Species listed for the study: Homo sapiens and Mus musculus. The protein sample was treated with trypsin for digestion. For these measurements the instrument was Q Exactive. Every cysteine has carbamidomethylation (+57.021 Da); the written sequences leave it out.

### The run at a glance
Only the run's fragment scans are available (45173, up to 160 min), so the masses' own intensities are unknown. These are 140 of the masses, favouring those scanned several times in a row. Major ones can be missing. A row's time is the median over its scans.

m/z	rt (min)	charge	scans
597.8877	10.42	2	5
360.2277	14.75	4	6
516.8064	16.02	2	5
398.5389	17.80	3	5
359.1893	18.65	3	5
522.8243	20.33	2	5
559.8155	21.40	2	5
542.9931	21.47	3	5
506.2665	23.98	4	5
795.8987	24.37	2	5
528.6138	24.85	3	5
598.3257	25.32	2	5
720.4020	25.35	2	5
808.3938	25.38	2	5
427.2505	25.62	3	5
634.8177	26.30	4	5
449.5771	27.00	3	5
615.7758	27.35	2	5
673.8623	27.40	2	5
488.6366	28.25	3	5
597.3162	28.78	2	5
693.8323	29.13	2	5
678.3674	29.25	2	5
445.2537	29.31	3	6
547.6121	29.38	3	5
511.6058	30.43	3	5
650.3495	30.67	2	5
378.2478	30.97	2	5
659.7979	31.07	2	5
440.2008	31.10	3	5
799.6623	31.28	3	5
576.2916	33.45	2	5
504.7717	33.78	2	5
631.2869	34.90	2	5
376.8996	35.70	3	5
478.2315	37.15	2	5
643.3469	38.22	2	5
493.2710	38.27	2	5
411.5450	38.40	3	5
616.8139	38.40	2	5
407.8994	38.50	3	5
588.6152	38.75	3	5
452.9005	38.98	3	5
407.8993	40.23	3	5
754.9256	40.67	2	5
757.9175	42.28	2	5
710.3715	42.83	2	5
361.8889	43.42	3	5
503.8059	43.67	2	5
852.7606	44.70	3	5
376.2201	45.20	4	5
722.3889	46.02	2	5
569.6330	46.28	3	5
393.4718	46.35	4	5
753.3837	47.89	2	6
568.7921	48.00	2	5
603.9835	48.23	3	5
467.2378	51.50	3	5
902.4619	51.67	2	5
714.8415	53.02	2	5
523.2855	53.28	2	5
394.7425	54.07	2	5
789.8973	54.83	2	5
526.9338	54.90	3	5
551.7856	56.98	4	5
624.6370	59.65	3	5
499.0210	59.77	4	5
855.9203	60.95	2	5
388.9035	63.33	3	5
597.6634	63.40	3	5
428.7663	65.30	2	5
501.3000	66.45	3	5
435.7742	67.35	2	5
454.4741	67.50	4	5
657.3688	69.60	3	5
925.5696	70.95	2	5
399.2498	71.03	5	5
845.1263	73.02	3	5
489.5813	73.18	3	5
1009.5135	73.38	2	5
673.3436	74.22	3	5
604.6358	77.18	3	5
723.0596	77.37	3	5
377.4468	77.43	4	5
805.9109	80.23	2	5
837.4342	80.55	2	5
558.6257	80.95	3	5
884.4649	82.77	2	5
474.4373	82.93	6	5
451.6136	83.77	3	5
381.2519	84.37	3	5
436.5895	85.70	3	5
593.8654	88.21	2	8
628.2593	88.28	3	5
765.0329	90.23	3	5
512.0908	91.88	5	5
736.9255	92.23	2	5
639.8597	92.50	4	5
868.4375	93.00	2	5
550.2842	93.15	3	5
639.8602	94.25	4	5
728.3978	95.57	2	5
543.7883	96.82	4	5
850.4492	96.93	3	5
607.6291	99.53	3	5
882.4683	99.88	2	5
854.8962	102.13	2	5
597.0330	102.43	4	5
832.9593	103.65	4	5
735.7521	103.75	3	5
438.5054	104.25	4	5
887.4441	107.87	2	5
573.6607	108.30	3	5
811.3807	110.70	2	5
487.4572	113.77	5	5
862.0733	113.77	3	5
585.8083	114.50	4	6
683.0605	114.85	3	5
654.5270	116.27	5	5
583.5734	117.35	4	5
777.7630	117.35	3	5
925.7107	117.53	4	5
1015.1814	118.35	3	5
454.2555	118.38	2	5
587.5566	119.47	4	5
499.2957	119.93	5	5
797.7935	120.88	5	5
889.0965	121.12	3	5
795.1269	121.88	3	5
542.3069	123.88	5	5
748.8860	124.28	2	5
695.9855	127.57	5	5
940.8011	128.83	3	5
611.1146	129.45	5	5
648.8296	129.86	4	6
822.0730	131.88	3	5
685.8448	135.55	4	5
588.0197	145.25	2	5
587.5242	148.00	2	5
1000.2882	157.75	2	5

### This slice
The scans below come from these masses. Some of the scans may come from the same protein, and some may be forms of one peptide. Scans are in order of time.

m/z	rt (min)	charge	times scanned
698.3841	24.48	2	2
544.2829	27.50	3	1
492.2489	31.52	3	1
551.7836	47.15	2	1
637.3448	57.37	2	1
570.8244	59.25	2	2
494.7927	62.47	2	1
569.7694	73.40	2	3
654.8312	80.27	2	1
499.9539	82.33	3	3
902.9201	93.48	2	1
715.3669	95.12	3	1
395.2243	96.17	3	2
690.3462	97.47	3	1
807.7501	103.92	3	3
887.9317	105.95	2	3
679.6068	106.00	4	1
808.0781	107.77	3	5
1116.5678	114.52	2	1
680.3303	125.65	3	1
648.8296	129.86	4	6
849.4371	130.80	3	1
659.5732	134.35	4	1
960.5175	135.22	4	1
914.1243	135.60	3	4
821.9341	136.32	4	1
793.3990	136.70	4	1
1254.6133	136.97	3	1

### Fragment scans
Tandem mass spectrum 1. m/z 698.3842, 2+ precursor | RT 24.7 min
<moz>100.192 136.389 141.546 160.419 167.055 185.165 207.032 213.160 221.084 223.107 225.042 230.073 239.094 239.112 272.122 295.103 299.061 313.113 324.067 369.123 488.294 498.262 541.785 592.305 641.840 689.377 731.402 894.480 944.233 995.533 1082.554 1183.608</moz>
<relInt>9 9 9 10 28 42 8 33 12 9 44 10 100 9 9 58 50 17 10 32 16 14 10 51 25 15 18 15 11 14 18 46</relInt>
ID: IVTSTYKDGKGAR, confident, 99%
Matched peaks:
| m/z | ion |
|---|---|
| 592.305 | y11++ |
| 1183.608 | y11+ |
| 185.165 | a2+ |
| 213.160 | b2+ |
| 641.840 | y12++ |
| 1082.554 | y10+ |
| 731.402 | y7+ |
| 488.294 | y5+ |
| 894.480 | y8+ |
| 689.377 | precursor-H2O++ |
| 995.533 | y9+ |
| 498.262 | y9++ |
| 541.785 | y10++ |

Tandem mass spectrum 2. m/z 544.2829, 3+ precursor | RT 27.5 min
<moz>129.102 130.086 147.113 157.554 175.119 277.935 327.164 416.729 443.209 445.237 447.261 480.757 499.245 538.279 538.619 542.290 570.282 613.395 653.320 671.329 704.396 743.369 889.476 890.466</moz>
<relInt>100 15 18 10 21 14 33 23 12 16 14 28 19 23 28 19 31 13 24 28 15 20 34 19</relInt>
ID: RMGPGATAGGAEKSNVK, confident, 99%
Matched peaks:
| m/z | ion |
|---|---|
| 129.102 | y1-H2O+ |
| 889.476 | y9+ |
| 327.164 | b3-H2O+ |
| 570.282 | b6+ |
| 480.757 | y10++ |
| 671.329 | b7+ |
| 653.320 | b7-H2O+ |
| 416.729 | y8++ |
| 538.279 | precursor-H2O+++ |
| 499.245 | b5+ |
| 542.290 | a6+ |
| 147.113 | y1+ |
| 445.237 | y9++ |
| 130.086 | y1-NH3+ |
| 704.396 | y6+ |
| 447.261 | y4+ |

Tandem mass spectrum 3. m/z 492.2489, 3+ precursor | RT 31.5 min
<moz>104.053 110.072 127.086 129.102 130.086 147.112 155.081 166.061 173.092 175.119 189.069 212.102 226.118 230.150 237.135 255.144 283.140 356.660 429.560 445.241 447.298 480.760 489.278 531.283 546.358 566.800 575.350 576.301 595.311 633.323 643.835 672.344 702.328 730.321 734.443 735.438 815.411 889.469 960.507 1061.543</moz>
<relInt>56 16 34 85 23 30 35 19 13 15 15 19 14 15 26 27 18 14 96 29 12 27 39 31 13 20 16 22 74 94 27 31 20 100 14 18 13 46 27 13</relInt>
Against scan 2, this peptide measures about 156.10 Da lighter. Recurring here: scan 2's y1+, y9+, y9++ and y10++.
ID: MGPGATAGGAEKSNVK, confident, 99%
Matched peaks:
| m/z | ion |
|---|---|
| 429.560 | y14+++ |
| 129.102 | y1-H2O+ |
| 595.311 | y13++ |
| 104.053 | immonium M |
| 889.469 | y9+ |
| 672.344 | y15++ |
| 531.283 | y11++ |
| 147.112 | y1+ |
| 445.241 | y9++ |
| 960.507 | y10+ |
| 480.760 | y10++ |
| 643.835 | y14++ |
| 130.086 | y1-NH3+ |
| 566.800 | y12++ |
| 212.102 | internal GPG |
| 283.140 | internal GPGA |
| 575.350 | y5+ |
| 189.069 | b2+ |
| 226.118 | internal PGA |
| 1061.543 | y11+ |
| 815.411 | y8-NH3+ |

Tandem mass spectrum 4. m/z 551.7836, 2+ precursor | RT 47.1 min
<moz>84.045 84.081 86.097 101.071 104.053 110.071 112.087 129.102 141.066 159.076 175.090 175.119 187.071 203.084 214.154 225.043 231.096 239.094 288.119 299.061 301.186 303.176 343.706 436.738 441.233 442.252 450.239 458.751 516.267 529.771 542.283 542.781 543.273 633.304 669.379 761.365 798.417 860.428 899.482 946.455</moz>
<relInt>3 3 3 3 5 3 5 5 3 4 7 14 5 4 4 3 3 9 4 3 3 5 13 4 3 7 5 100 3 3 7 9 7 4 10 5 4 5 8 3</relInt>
ID: ASEDQLRQR, confident, 99%
Matched peaks:
| m/z | ion |
|---|---|
| 175.119 | y1+ |
| 542.781 | precursor-H2O++ |
| 442.252 | y3-NH3+ |
| 543.273 | precursor-NH3++ |
| 303.176 | y2+ |
| 112.087 | immonium R-NH3 |
| 798.417 | y6-NH3+ |
| 288.119 | b3+ |
| 159.076 | b2+ |
| 141.066 | b2-H2O+ |
| 101.071 | immonium Q |
| 516.267 | y8++ |
| 86.097 | immonium L/I |
| 84.045 | immonium E-H2O |

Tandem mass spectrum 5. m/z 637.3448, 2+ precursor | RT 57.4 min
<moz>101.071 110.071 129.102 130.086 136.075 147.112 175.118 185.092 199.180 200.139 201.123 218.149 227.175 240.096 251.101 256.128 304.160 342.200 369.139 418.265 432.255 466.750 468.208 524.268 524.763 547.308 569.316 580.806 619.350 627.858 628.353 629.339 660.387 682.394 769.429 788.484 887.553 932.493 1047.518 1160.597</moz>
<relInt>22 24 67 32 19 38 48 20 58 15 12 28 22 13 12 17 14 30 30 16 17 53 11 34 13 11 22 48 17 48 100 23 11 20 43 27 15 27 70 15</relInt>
ID: LLDYSLHKER, probable, 90%
Matched peaks:
| m/z | ion |
|---|---|
| 1047.518 | y8+ |
| 199.180 | a2+ |
| 466.750 | y7++ |
| 175.118 | y1+ |
| 580.806 | y9++ |
| 769.429 | y6+ |
| 524.268 | y8++ |
| 342.200 | b3+ |
| 932.493 | y7+ |
| 110.071 | immonium H |
| 227.175 | b2+ |
| 569.316 | y4+ |
| 682.394 | y5+ |
| 136.075 | immonium Y |
| 432.255 | y3+ |
| 1160.597 | y9+ |
| 304.160 | y2+ |
| 251.101 | internal YS |
| 201.123 | internal SL |
Likely also present: QEQVKIESLAK (2+), giving y1+ 147.112, y2+ 218.149, y4+ 418.265, y5+ 547.308, y6+ 660.387, y7+ 788.484, y8+ 887.553

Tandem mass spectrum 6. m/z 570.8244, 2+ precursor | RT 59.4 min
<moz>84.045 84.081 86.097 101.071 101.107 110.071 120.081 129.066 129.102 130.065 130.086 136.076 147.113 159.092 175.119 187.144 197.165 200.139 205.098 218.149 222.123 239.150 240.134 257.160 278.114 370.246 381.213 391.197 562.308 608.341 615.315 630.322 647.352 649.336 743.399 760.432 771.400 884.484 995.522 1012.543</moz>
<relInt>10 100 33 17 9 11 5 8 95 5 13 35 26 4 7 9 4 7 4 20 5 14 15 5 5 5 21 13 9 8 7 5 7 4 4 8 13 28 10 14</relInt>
ID: KQLYNIYAK, confident, 99%
Matched peaks:
| m/z | ion |
|---|---|
| 84.081 | immonium K-NH3 |
| 129.102 | y1-H2O+ |
| 136.076 | immonium Y |
| 86.097 | immonium L/I |
| 884.484 | y7+ |
| 147.113 | y1+ |
| 381.213 | y3+ |
| 218.149 | y2+ |
| 101.071 | immonium Q |
| 240.134 | b2-NH3+ |
| 1012.543 | y8+ |
| 239.150 | b2-H2O+ |
| 130.086 | y1-NH3+ |
| 391.197 | internal LYN |
| 771.400 | y6+ |
| 84.045 | immonium Q-NH3 |
| 995.522 | y8-NH3+ |
| 101.107 | a1+ |
| 562.308 | precursor-NH3++ |
| 760.432 | b6+ |
| 608.341 | y5+ |
| 200.139 | y2-H2O+ |
| 647.352 | b5+ |
| 257.160 | b2+ |
| 370.246 | b3+ |
| 278.114 | internal YN |
| 630.322 | b5-NH3+ |
| 743.399 | b6-NH3+ |

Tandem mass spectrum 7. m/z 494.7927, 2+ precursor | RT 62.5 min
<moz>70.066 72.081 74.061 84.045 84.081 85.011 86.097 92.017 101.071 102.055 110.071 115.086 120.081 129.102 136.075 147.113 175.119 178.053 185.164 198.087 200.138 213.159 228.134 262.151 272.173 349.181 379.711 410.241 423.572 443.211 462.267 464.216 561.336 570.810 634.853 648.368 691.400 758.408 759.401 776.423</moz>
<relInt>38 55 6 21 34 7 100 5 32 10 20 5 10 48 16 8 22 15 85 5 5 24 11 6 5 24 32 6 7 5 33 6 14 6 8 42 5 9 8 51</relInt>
ID: LVQSVLSSR, confident, 99%
Matched peaks:
| m/z | ion |
|---|---|
| 86.097 | immonium L/I |
| 185.164 | a2+ |
| 72.081 | immonium V |
| 776.423 | y7+ |
| 648.368 | y6+ |
| 462.267 | y4+ |
| 101.071 | immonium Q |
| 379.711 | y7-H2O++ |
| 213.159 | b2+ |
| 349.181 | y3+ |
| 175.119 | y1+ |
| 84.045 | immonium Q-NH3 |
| 561.336 | y5+ |
| 228.134 | internal VQ |
| 758.408 | y7-H2O+ |
| 759.401 | y7-NH3+ |
| 410.241 | b4-H2O+ |
| 262.151 | y2+ |
| 200.138 | internal VQ-CO |

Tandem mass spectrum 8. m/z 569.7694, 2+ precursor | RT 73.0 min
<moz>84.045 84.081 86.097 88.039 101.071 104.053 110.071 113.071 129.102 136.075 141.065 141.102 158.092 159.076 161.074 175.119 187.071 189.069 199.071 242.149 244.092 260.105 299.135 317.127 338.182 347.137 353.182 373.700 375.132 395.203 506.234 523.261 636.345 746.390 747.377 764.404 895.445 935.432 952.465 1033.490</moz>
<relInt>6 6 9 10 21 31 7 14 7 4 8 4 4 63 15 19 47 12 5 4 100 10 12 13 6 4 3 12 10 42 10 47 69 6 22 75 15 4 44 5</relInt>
ID: DAGMQLQGYR, confident, 99%
Matched peaks:
| m/z | ion |
|---|---|
| 244.092 | b3+ |
| 764.404 | y6+ |
| 636.345 | y5+ |
| 159.076 | a2+ |
| 187.071 | b2+ |
| 523.261 | y4+ |
| 952.465 | y8+ |
| 395.203 | y3+ |
| 104.053 | immonium M |
| 747.377 | y6-NH3+ |
| 101.071 | immonium Q |
| 175.119 | y1+ |
| 895.445 | y7+ |
| 161.074 | internal GM-CO |
| 317.127 | internal GMQ |
| 189.069 | internal GM |
| 260.105 | internal MQ |
| 506.234 | y4-NH3+ |
| 88.039 | a1+ |
| 375.132 | b4+ |
| 86.097 | immonium L/I |
| 338.182 | y2+ |
| 84.045 | immonium Q-NH3 |
| 935.432 | y8-NH3+ |
| 158.092 | y1-NH3+ |
| 242.149 | internal QL |
| 347.137 | a4+ |
| 136.075 | immonium Y |

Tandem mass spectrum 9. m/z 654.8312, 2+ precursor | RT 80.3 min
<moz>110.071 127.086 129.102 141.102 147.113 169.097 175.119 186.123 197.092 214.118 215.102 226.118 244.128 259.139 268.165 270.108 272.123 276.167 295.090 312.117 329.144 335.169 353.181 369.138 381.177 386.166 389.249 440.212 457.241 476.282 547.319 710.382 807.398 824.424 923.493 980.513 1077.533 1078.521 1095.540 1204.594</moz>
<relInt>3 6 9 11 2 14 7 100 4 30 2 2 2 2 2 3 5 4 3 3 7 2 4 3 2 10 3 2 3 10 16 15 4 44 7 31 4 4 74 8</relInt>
ID: NVDGVNYASITR, confident, 99%
Matched peaks:
| m/z | ion |
|---|---|
| 186.123 | a2+ |
| 1095.540 | y10+ |
| 824.424 | y7+ |
| 980.513 | y9+ |
| 214.118 | b2+ |
| 547.319 | y5+ |
| 710.382 | y6+ |
| 386.166 | b4+ |
| 476.282 | y4+ |
| 175.119 | y1+ |
| 329.144 | b3+ |
| 923.493 | y8+ |
| 272.123 | internal VDG |
| 1078.521 | y10-NH3+ |
| 276.167 | y2+ |
| 197.092 | b2-NH3+ |
| 807.398 | y7-NH3+ |
| 1077.533 | y10-H2O+ |
| 312.117 | b3-NH3+ |
| 389.249 | y3+ |
| 369.138 | b4-NH3+ |
| 259.139 | y2-NH3+ |
| 215.102 | internal VD |

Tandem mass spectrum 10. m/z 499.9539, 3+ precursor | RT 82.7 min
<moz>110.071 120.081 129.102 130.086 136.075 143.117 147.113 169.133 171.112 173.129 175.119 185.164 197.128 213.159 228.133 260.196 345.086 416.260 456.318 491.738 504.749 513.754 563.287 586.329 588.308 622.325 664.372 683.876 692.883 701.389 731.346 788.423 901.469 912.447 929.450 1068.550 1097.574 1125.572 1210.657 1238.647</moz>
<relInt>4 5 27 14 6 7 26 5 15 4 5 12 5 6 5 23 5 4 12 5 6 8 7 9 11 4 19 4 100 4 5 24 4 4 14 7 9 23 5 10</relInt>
ID: IGGVTERMPTPVIK, confident, 99%
Matched peaks:
| m/z | ion |
|---|---|
| 692.883 | y13++ |
| 129.102 | y1-H2O+ |
| 147.113 | y1+ |
| 260.196 | y2+ |
| 664.372 | y12++ |
| 171.112 | b2+ |
| 130.086 | y1-NH3+ |
| 456.318 | y4+ |
| 1238.647 | b12+ |
| 586.329 | y10++ |
| 143.117 | a2+ |
| 197.128 | internal PV |
| 1210.657 | a12+ |
| 228.133 | b3+ |
| 169.133 | internal PV-CO |
| 683.876 | y13-H2O++ |
Likely also present: VLSIGDGIAR (2+), giving y1+ 175.119, b2+ 213.159, y4+ 416.260, y6+ 588.308, y7+ 701.389, y8+ 788.423

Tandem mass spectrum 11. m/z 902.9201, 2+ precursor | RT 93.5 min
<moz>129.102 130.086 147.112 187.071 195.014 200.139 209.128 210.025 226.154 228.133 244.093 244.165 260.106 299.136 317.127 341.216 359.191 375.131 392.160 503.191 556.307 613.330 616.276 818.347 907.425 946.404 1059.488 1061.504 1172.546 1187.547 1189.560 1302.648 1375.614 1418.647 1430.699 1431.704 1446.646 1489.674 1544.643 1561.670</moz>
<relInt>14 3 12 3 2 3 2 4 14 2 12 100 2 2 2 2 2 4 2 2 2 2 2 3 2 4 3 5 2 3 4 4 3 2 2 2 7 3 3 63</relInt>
Compared with scan 8, this peptide measures about 666.30 Da heavier. The peaks in common include that scan's b2+, b3+ and b4+. Shifted by that mass: scan 8's y3+ to 1061.504 (y8+ here), y4+ to 1189.560 (y9+ here), y5+ to 1302.648 (y10+ here), y6+ to 1430.699 (y11+ here).
ID: DAGMQLQGYRYYDPK, confident, 99%
Matched peaks:
| m/z | ion |
|---|---|
| 244.165 | y2+ |
| 1561.670 | b13+ |
| 129.102 | y1-H2O+ |
| 226.154 | y2-H2O+ |
| 147.112 | y1+ |
| 244.093 | b3+ |
| 1446.646 | b12+ |
| 1061.504 | y8+ |
| 946.404 | b9-H2O+ |
| 1302.648 | y10+ |
| 375.131 | b4+ |
| 1189.560 | y9+ |
| 1544.643 | b13-NH3+ |
| 130.086 | y1-NH3+ |
| 187.071 | b2+ |
| 503.191 | b5+ |
| 1431.704 | y11+ iso1 |
| 1430.699 | y11+ |
| 359.191 | y3+ |
| 616.276 | b6+ |
| 260.106 | internal MQ |
| 317.127 | internal GMQ |
| 1418.647 | a12+ |

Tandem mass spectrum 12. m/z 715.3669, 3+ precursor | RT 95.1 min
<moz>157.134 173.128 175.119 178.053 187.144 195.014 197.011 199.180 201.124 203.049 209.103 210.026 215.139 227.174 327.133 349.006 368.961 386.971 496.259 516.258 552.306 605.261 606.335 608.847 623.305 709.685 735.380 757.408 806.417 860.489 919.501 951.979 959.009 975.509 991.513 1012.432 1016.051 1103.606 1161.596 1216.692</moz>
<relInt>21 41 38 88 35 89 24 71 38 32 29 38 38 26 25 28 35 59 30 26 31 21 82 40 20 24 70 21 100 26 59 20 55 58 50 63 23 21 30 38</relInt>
ID: IQKAQGMPEGGGALAEGFQVR, probable, 90%
Matched peaks:
| m/z | ion |
|---|---|
| 806.417 | y7+ |
| 606.335 | y5+ |
| 735.380 | y6+ |
| 919.501 | y8+ |
| 175.119 | y1+ |
| 1161.596 | y12+ |
| 757.408 | b7+ |
| 951.979 | y19++ |
Likely also present: TILKDATLTALDR (2+), giving b2+ 215.139, y8+ 860.489, y9+ 975.509, y10+ 1103.606, y11+ 1216.692

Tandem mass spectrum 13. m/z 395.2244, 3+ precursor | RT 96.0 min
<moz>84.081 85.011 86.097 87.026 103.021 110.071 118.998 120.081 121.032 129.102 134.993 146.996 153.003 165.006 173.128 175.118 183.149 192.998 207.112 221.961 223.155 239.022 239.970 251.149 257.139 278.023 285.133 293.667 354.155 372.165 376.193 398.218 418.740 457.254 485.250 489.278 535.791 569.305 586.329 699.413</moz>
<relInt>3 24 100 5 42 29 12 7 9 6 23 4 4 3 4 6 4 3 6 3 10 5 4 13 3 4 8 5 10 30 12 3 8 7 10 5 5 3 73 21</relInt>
ID: RTGSLALFYR, probable, 90%
Matched peaks:
| m/z | ion |
|---|---|
| 86.097 | immonium L/I |
| 586.329 | b6+ |
| 699.413 | b7+ |
| 485.250 | y3+ |
| 120.081 | immonium F |
| 175.118 | y1+ |
| 293.667 | b6++ |
| 569.305 | b6-NH3+ |

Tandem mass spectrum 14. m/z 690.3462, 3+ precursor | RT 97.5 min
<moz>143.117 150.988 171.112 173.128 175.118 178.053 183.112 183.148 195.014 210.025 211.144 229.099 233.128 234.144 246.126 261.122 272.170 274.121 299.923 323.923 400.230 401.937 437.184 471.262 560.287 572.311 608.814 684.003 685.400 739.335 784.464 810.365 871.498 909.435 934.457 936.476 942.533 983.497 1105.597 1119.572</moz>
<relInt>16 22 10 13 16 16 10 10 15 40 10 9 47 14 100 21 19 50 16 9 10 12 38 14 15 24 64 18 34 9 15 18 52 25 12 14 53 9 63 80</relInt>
ID: unknown
Some peaks fit a peptide that may have been co-isolated: CLYASVLTAQPR (2+), giving y1+ 175.118, y2+ 272.170, b2+ 274.121, y3+ 400.230, b3+ 437.184, y5+ 572.311, y6+ 685.400, y7+ 784.464, y8+ 871.498, y9+ 942.533, y10+ 1105.597

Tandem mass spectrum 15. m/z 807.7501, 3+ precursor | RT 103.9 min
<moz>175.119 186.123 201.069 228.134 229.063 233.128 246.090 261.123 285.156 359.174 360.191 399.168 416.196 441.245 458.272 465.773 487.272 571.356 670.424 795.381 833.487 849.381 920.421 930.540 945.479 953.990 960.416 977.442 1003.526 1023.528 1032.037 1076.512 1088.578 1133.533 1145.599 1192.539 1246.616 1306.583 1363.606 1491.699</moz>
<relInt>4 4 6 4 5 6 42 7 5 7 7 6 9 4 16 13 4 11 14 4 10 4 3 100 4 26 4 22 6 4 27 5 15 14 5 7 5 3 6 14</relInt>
ID: MNLGVGAYRDDNGKPYVLPSVR, confident, 99%
Matched peaks:
| m/z | ion |
|---|---|
| 930.540 | y8+ |
| 246.090 | b2+ |
| 1032.037 | y19++ |
| 953.990 | y17++ |
| 458.272 | y4+ |
| 1088.578 | y20++ |
| 1491.699 | b14+ |
| 670.424 | y6+ |
| 465.773 | y8++ |
| 571.356 | y5+ |
| 833.487 | y7+ |
| 416.196 | b4+ |
| 261.123 | internal PY |
| 360.191 | internal PYV |
| 359.174 | b3+ |
| 1192.539 | b11+ |
| 1363.606 | b13+ |
| 1003.526 | y18++ |
| 233.128 | internal PY-CO |
| 399.168 | b4-NH3+ |
| 1145.599 | y21++ |
| 229.063 | b2-NH3+ |
| 285.156 | internal NLG |
| 175.119 | y1+ |
| 441.245 | y4-NH3+ |
| 186.123 | internal GK |
| 228.134 | internal NL |
| 1023.528 | y19-NH3++ |
| 1306.583 | b12+ |

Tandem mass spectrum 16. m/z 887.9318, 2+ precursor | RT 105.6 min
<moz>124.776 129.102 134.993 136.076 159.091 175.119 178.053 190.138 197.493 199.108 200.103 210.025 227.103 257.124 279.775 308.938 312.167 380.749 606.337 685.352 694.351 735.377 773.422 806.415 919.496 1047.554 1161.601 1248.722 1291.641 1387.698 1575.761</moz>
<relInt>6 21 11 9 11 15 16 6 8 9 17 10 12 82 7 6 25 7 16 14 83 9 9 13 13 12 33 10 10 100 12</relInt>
Compared with scan 12, the neutral mass is about 369.23 Da lighter. The peaks in common include scan 12's y1+, y5+, y6+, y7+, y8+ and y12+.
ID: AQGMPEGGGALAEGFQVR, confident, 99%
Matched peaks:
| m/z | ion |
|---|---|
| 1387.698 | y14+ |
| 694.351 | y14++ |
| 257.124 | b3+ |
| 1161.601 | y12+ |
| 200.103 | b2+ |
| 606.337 | y5+ |
| 175.119 | y1+ |
| 685.352 | y14-H2O++ |
| 806.415 | y7+ |
| 919.496 | y8+ |
| 1575.761 | y16+ |
| 227.103 | internal PE |
| 1047.554 | y10+ |
| 199.108 | internal PE-CO |
| 735.377 | y6+ |

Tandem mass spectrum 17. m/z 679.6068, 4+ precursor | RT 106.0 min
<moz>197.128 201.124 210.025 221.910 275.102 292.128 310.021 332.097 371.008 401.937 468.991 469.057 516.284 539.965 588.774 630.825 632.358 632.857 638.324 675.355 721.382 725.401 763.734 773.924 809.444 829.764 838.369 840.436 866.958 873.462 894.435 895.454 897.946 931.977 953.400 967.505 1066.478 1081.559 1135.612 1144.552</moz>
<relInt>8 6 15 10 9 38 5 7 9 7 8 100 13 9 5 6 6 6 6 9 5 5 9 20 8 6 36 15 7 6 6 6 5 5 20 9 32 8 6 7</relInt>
ID: PVTEKDLAEDAPWKKIQQNTFTR, confident, 99%
Matched peaks:
| m/z | ion |
|---|---|
| 773.924 | y12++ |
| 840.436 | y21+++ |
| 516.284 | y12+++ |
| 539.965 | y13+++ |
| 675.355 | precursor-NH3++++ |
| 763.734 | y19+++ |
| 197.128 | b2+ |
| 809.444 | y13++ |
| 866.958 | y14++ |
| 638.324 | y5+ |
| 894.435 | y7+ |
| 632.857 | y10++ iso1 |
| 1135.612 | y9+ |
| 632.358 | y10++ |
| 873.462 | y22+++ |
| 725.401 | y11++ |

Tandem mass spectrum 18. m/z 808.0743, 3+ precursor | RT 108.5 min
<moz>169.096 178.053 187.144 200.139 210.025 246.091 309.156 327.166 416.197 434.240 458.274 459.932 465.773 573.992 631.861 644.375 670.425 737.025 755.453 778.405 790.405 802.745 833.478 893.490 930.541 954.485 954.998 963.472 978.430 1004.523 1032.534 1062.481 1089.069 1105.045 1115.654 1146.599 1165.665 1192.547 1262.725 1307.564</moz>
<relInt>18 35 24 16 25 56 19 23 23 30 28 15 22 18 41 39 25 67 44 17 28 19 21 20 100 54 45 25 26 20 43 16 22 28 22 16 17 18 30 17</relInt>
ID: MNLGVGAYRDDN[Deamidated]GKPYVLPSVR, possible, 40%
Matched peaks:
| m/z | ion |
|---|---|
| 930.541 | y8+ |
| 246.091 | b2+ |
| 954.485 | y17++ |
| 1032.534 | y19++ |
| 458.274 | y4+ |
| 670.425 | y6+ |
| 416.197 | b4+ |
| 1089.069 | y20++ |
| 465.773 | y8++ |
| 1115.654 | y10+ |
| 833.478 | y7+ |
| 1192.547 | b11+ |
| 1307.564 | b12+ |

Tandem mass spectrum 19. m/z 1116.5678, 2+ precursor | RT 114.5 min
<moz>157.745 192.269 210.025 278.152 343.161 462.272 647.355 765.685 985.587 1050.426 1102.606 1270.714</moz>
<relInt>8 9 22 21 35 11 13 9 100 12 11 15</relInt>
ID: AAAEVNQDYGLDPKIANAIMK, probable, 90%
Matched peaks:
| m/z | ion |
|---|---|
| 985.587 | y9+ |
| 343.161 | b4+ |
| 278.152 | y2+ |
| 1270.714 | y12+ |
| 647.355 | y6+ |
| 462.272 | y4+ |

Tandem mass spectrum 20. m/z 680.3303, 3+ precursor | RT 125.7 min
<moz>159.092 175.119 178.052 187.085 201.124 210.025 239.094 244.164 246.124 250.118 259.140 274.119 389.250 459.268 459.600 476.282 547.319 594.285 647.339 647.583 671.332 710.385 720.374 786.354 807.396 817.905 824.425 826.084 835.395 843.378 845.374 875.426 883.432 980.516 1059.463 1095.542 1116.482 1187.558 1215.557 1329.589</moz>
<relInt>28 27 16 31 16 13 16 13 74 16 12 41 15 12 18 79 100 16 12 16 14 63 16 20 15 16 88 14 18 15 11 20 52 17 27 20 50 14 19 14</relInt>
Compared with scan 9, this peptide measures about 730.32 Da heavier. Shared peaks include scan 9's y1+, y3+, y4+, y5+, y6+, y7+, y9+ and y10+. Shifted by that mass: scan 9's b3+ to 1059.463 (b8+ here), b4+ to 1116.482 (b9+ here).
ID: SWDWRNVDGVNYASITR, confident, 99%
Matched peaks:
| m/z | ion |
|---|---|
| 547.319 | y5+ |
| 824.425 | y7+ |
| 476.282 | y4+ |
| 246.124 | a2+ |
| 710.385 | y6+ |
| 883.432 | y15++ |
| 1116.482 | b9+ |
| 274.119 | b2+ |
| 159.092 | immonium W |
| 1059.463 | b8+ |
| 175.119 | y1+ |
| 1095.542 | y10+ |
| 1215.557 | b10+ |
| 980.516 | y9+ |
| 201.124 | internal SI |
| 389.250 | y3+ |
| 807.396 | y7-NH3+ |
| 1187.558 | a10+ |
| 1329.589 | b11+ |
| 259.140 | y2-NH3+ |
| 845.374 | b6+ |

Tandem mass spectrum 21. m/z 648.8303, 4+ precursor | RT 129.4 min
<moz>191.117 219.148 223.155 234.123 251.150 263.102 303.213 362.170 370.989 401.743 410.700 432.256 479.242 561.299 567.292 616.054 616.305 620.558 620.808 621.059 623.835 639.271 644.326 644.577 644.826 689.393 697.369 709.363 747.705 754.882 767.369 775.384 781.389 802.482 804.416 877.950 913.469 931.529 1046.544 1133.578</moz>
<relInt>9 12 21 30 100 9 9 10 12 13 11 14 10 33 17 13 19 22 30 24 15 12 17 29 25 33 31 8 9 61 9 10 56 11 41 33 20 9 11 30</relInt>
ID: LAM[Oxidation]SKKEELEEELDEAVERSLK, possible, 60%
Matched peaks:
| m/z | ion |
|---|---|
| 804.416 | b7+ |
| 620.808 | y21++++ iso1 |
| 644.577 | precursor-NH3++++ |
| 644.826 | precursor-NH3++++ iso1 |
| 621.059 | y21++++ iso2 |
| 620.558 | y21++++ |
| 644.326 | precursor-H2O++++ |
| 401.743 | y7++ |
| 802.482 | y7+ |
| 1046.544 | b9+ |
| 931.529 | y8+ |
| 709.363 | y12++ |

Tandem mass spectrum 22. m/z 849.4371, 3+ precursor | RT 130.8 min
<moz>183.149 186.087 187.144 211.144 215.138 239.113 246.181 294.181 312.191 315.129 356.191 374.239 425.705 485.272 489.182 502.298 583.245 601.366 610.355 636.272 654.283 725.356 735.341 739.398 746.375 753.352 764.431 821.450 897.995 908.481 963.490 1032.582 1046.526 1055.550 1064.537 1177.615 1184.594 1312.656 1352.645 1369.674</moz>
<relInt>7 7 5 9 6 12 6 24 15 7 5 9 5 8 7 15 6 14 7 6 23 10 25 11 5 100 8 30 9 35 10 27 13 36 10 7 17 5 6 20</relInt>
ID: THTQDAVPLTLGQEFSGYVQQVK, confident, 99%
Matched peaks:
| m/z | ion |
|---|---|
| 753.352 | b7+ |
| 1055.550 | y9+ |
| 908.481 | y8+ |
| 821.450 | y7+ |
| 735.341 | b7-H2O+ |
| 294.181 | internal PLT-H2O |
| 654.283 | b6+ |
| 1369.674 | y12+ |
| 1184.594 | y10+ |
| 502.298 | y4+ |
| 312.191 | internal PLT |
| 601.366 | y5+ |
| 1046.526 | b10-H2O+ |
| 239.113 | b2+ |
| 963.490 | b9+ |
| 725.356 | a7+ |
| 1064.537 | b10+ |
| 211.144 | internal PL |
| 374.239 | y3+ |
| 764.431 | y6+ |
| 485.272 | y4-NH3+ |
| 186.087 | internal GQ |
| 315.129 | internal QDA |
| 183.149 | internal PL-CO |
| 610.355 | internal PLTLGQ |
| 1177.615 | b11+ |
| 246.181 | y2+ |
| 636.272 | b6-H2O+ |
| 583.245 | b5+ |
| 215.138 | internal LT |
| 1352.645 | y12-NH3+ |
| 1312.656 | y11+ |
| 187.144 | internal LT-CO |
| 746.375 | b14++ |
| 356.191 | internal VQQ |
| 425.705 | b8++ |

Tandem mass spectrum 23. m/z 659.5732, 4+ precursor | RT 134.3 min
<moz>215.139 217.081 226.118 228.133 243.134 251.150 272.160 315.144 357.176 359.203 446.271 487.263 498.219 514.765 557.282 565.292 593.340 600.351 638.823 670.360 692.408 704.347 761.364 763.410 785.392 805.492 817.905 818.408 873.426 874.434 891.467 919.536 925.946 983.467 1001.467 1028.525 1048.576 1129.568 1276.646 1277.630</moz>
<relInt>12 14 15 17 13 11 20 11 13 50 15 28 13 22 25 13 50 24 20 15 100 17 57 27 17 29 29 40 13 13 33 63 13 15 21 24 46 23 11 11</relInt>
ID: NKAGWLDSELNMFTHQYLQPSR, confident, 99%
Matched peaks:
| m/z | ion |
|---|---|
| 761.364 | y12++ |
| 359.203 | y3+ |
| 818.408 | y13++ iso1 |
| 891.467 | y7+ |
| 817.905 | y13++ |
| 487.263 | y4+ |
| 763.410 | y6+ |
| 557.282 | b5+ |
| 600.351 | y5+ |
| 1028.525 | y8+ |
| 1129.568 | y9+ |
| 514.765 | y8++ |
| 1001.467 | b9+ |
| 638.823 | y10++ |
| 228.133 | internal LN |
| 785.392 | b7+ |
| 704.347 | y11++ |
| 226.118 | b2-NH3+ |
| 983.467 | y16++ |
| 670.360 | b6+ |
| 217.081 | internal SE |
| 357.176 | internal ELN |
| 925.946 | y15++ |
| 243.134 | internal EL |
| 874.434 | y7-NH3+ |
| 873.426 | y14-H2O++ |
| 565.292 | y9++ |
| 215.139 | internal EL-CO |
| 315.144 | internal AGW |
| 1276.646 | y10+ |

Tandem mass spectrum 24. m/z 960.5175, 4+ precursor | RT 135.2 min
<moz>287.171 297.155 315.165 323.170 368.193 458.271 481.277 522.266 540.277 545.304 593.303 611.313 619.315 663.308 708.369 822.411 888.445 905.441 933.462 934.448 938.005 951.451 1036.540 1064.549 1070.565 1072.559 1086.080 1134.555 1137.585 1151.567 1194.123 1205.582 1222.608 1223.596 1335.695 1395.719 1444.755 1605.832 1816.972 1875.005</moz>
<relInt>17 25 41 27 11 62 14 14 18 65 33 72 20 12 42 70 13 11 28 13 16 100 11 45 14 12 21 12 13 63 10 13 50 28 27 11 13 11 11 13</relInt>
ID: unknown

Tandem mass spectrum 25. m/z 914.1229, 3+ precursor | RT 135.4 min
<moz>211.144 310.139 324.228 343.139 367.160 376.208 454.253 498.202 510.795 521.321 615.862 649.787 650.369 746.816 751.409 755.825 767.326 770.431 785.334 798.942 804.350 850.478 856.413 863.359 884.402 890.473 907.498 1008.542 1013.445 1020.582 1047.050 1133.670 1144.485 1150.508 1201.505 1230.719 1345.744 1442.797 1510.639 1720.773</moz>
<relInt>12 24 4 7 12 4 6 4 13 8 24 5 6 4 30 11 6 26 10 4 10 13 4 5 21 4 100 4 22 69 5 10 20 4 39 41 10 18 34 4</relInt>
ID: SSWWTHVEMGPPDPILGVTEAFKR, confident, 99%
Matched peaks:
| m/z | ion |
|---|---|
| 907.498 | y8+ |
| 1020.582 | y9+ |
| 1230.719 | y11+ |
| 1201.505 | b10+ |
| 1510.639 | b13+ |
| 751.409 | y6+ |
| 770.431 | y14++ |
| 310.139 | internal PPD |
| 615.862 | y11++ |
| 1013.445 | b8+ |
| 884.402 | b7+ |
| 1144.485 | b9+ |
| 1442.797 | y13+ |
| 850.478 | y7+ |
| 510.795 | y9++ |
| 367.160 | internal GPPD |
| 211.144 | internal PI |
| 755.825 | b13++ |
| 1133.670 | y10+ |
| 804.350 | b14++ |
| 1345.744 | y12+ |
| 785.334 | b6+ |
| 521.321 | y4+ |
| 343.139 | b3-H2O+ |
| 454.253 | y8++ |
| 767.326 | b6-H2O+ |
| 649.787 | b11++ |
| 1047.050 | y19++ |
| 324.228 | internal PIL |
| 746.816 | b13-H2O++ |
| 798.942 | y15++ |
| 856.413 | a7+ |
| 376.208 | y6++ |
| 1720.773 | b15+ |
| 890.473 | y8-NH3+ |

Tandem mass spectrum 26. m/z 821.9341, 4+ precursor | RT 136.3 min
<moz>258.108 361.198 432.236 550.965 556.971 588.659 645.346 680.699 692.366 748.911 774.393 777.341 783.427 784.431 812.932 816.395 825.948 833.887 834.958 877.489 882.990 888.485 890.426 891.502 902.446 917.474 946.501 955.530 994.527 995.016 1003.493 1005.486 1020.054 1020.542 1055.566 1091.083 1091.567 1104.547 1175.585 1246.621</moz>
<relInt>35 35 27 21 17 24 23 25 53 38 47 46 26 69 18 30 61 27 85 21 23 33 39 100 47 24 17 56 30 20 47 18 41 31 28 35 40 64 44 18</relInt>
ID: SREEAARTQQLLLATLQEAATTQENVAWR, confident, 99%
Matched peaks:
| m/z | ion |
|---|---|
| 891.502 | b16++ |
| 834.958 | b15++ |
| 784.431 | b14++ |
| 1104.547 | y9+ |
| 825.948 | b15-H2O++ |
| 955.530 | b17++ |
| 692.366 | b12++ |
| 774.393 | y6+ |
| 902.446 | y7+ |
| 1003.493 | y8+ |
| 1175.585 | y10+ |
| 1020.054 | b18++ |
| 748.911 | b13++ |
| 361.198 | y2+ |
| 258.108 | internal QE |
| 1091.083 | b20++ |
| 1055.566 | b19++ |
| 432.236 | y3+ |
| 882.990 | b16-NH3++ |
| 645.346 | y5+ |
| 1246.621 | y11+ |
| 556.971 | b15+++ |

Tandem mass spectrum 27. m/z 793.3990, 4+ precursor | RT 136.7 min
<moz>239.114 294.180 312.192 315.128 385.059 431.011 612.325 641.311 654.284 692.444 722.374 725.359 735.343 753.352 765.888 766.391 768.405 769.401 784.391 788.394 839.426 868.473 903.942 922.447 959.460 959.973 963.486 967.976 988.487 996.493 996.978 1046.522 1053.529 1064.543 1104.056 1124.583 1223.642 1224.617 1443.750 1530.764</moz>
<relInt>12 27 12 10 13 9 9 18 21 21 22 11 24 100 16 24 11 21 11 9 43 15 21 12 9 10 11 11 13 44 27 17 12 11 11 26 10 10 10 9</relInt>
ID: THTQDAVPLTLGQEFSGYVQQVKYAMTR via the M+2 peak, possible, 50% or THTQDAVPLTLGQ[Deamidated]EFSGYVQQVKYAMTR via the M+1 peak, possible, 45%
Matched peaks (top candidate):
| m/z | ion |
|---|---|
| 753.352 | b7+ |
| 996.493 | y17++ |
| 839.426 | y14++ |
| 294.180 | internal PLT-H2O |
| 1124.583 | y9+ |
| 766.391 | y13++ iso1 |
| 735.343 | b7-H2O+ |
| 722.374 | y12++ |
| 903.942 | y15++ |
| 654.284 | b6+ |
| 769.401 | y6+ |
| 641.311 | y5+ |
| 1046.522 | b10-H2O+ |
| 765.888 | y13++ |
| 868.473 | y7+ |
| 239.114 | b2+ |
| 312.192 | internal PLT |
| 1064.543 | b10+ |
| 967.976 | y16++ |
| 963.486 | b9+ |
| 725.359 | a7+ |
| 315.128 | internal QDA |
| 1443.750 | y12+ |
| 1223.642 | y10+ |
| 612.325 | y10++ |
| 788.394 | precursor-H2O++++ |
| 959.460 | y16-NH3++ |
| 1530.764 | y13+ |

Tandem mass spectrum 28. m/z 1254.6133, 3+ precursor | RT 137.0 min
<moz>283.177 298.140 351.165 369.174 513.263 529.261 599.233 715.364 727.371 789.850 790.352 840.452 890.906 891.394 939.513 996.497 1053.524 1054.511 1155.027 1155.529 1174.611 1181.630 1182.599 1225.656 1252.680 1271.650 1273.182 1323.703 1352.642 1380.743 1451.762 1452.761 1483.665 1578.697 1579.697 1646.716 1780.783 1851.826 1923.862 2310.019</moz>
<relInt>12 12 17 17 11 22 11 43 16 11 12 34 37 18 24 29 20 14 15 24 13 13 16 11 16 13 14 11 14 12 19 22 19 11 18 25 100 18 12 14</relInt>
ID: VAGEGALELVLEAAGAPTSTAAPEAGEDEGPPSPGKTEPS via the M+2 peak, probable, 90%
Matched peaks:
| m/z | ion |
|---|---|
| 1780.783 | y18+ |
| 715.364 | y7+ |
| 890.906 | y18++ |
| 840.452 | b9+ |
| 996.497 | y10+ |
| 939.513 | b10+ |
| 1155.529 | y24++ iso1 |
| 1452.761 | b16+ iso1 |
| 529.261 | internal PTSTAA |
| 1053.524 | y11+ |
| 1451.762 | b16+ |
| 1483.665 | y15+ |
| 1851.826 | y19+ |
| 1252.680 | b13+ |
| 727.371 | b8+ |
| 1155.027 | y24++ |
| 1181.630 | b12+ |
| 1380.743 | b15+ |
| 283.177 | internal PGK |
| 298.140 | internal APE |
| 1323.703 | b14+ |
| 599.233 | internal PEAGED |

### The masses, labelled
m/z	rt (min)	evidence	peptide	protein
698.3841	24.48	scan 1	IVTSTYKDGKGAR	CTSZ
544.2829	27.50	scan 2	RMGPGATAGGAEKSNVK	RAB1A
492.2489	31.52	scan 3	MGPGATAGGAEKSNVK	RAB1A
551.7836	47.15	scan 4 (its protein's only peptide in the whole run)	ASEDQLRQR	DRC12 (rests on one peptide)
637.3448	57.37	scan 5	LLDYSLHKER	CNPY3
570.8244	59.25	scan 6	KQLYNIYAK	CLPP
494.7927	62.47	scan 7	LVQSVLSSR	MGME1
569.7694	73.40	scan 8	DAGMQLQGYR	GOT2
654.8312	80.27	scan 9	NVDGVNYASITR	CTSZ
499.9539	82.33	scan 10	IGGVTERMPTPVIK	FH
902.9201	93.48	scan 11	DAGMQLQGYRYYDPK	GOT2
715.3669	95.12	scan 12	IQKAQGMPEGGGALAEGFQVR	MFN2
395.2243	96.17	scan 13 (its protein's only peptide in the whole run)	RTGSLALFYR	RBL1 (rests on one peptide)
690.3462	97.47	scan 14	unknown	-
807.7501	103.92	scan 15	MNLGVGAYRDDNGKPYVLPSVR	GOT2
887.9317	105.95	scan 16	AQGMPEGGGALAEGFQVR	MFN2
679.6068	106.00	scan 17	PVTEKDLAEDAPWKKIQQNTFTR	FLNB
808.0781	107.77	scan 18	MNLGVGAYRDDN[Deamidated]GKPYVLPSVR (only a guess)	GOT2, if the peptide is right
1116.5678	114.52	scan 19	AAAEVNQDYGLDPKIANAIMK	FH
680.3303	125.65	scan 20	SWDWRNVDGVNYASITR	CTSZ
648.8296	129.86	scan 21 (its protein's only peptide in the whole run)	LAM[Oxidation]SKKEELEEELDEAVERSLK (uncertain)	PCSK2, if the peptide is right (rests on one peptide)
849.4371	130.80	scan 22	THTQDAVPLTLGQEFSGYVQQVK	FH
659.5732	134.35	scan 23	NKAGWLDSELNMFTHQYLQPSR	MFN2
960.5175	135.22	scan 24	unknown	-
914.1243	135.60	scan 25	SSWWTHVEMGPPDPILGVTEAFKR	GOT2
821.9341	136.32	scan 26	SREEAARTQQLLLATLQEAATTQENVAWR	UQCC3
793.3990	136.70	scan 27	THTQDAVPLTLGQEFSGYVQQVKYAMTR via the M+2 peak (uncertain)	FH
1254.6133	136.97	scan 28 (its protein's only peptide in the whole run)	VAGEGALELVLEAAGAPTSTAAPEAGEDEGPPSPGKTEPS via the M+2 peak	DNLZ (rests on one peptide)

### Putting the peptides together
- Scans 1, 9 and 20: 3 peptides of Cathepsin Z (CTSZ, Q9UBR2). These scans cover residues 65-81 and 275-287 of its 303 residues.
- Scans 2 and 3: 2 peptides of Ras-related protein Rab-1A (RAB1A, P62820). These scans cover residues 175-191 of its 205 residues.
- Scans 8, 11, 15 and 25: 4 peptides of Aspartate aminotransferase, mitochondrial (GOT2, P00505). These scans cover residues 30-53, 60-81 and 171-185 of its 430 residues. Scan 18 may belong here too.
- Scans 10, 19, 22 and 27: 4 peptides of Fumarate hydratase, mitochondrial (FH, P07954). These scans cover residues 81-94, 102-122 and 234-261 of its 510 residues.
- Scans 12, 16 and 23: 3 peptides of Mitofusin-2 (MFN2, O95140). These scans cover residues 314-334 and 736-757 of its 757 residues.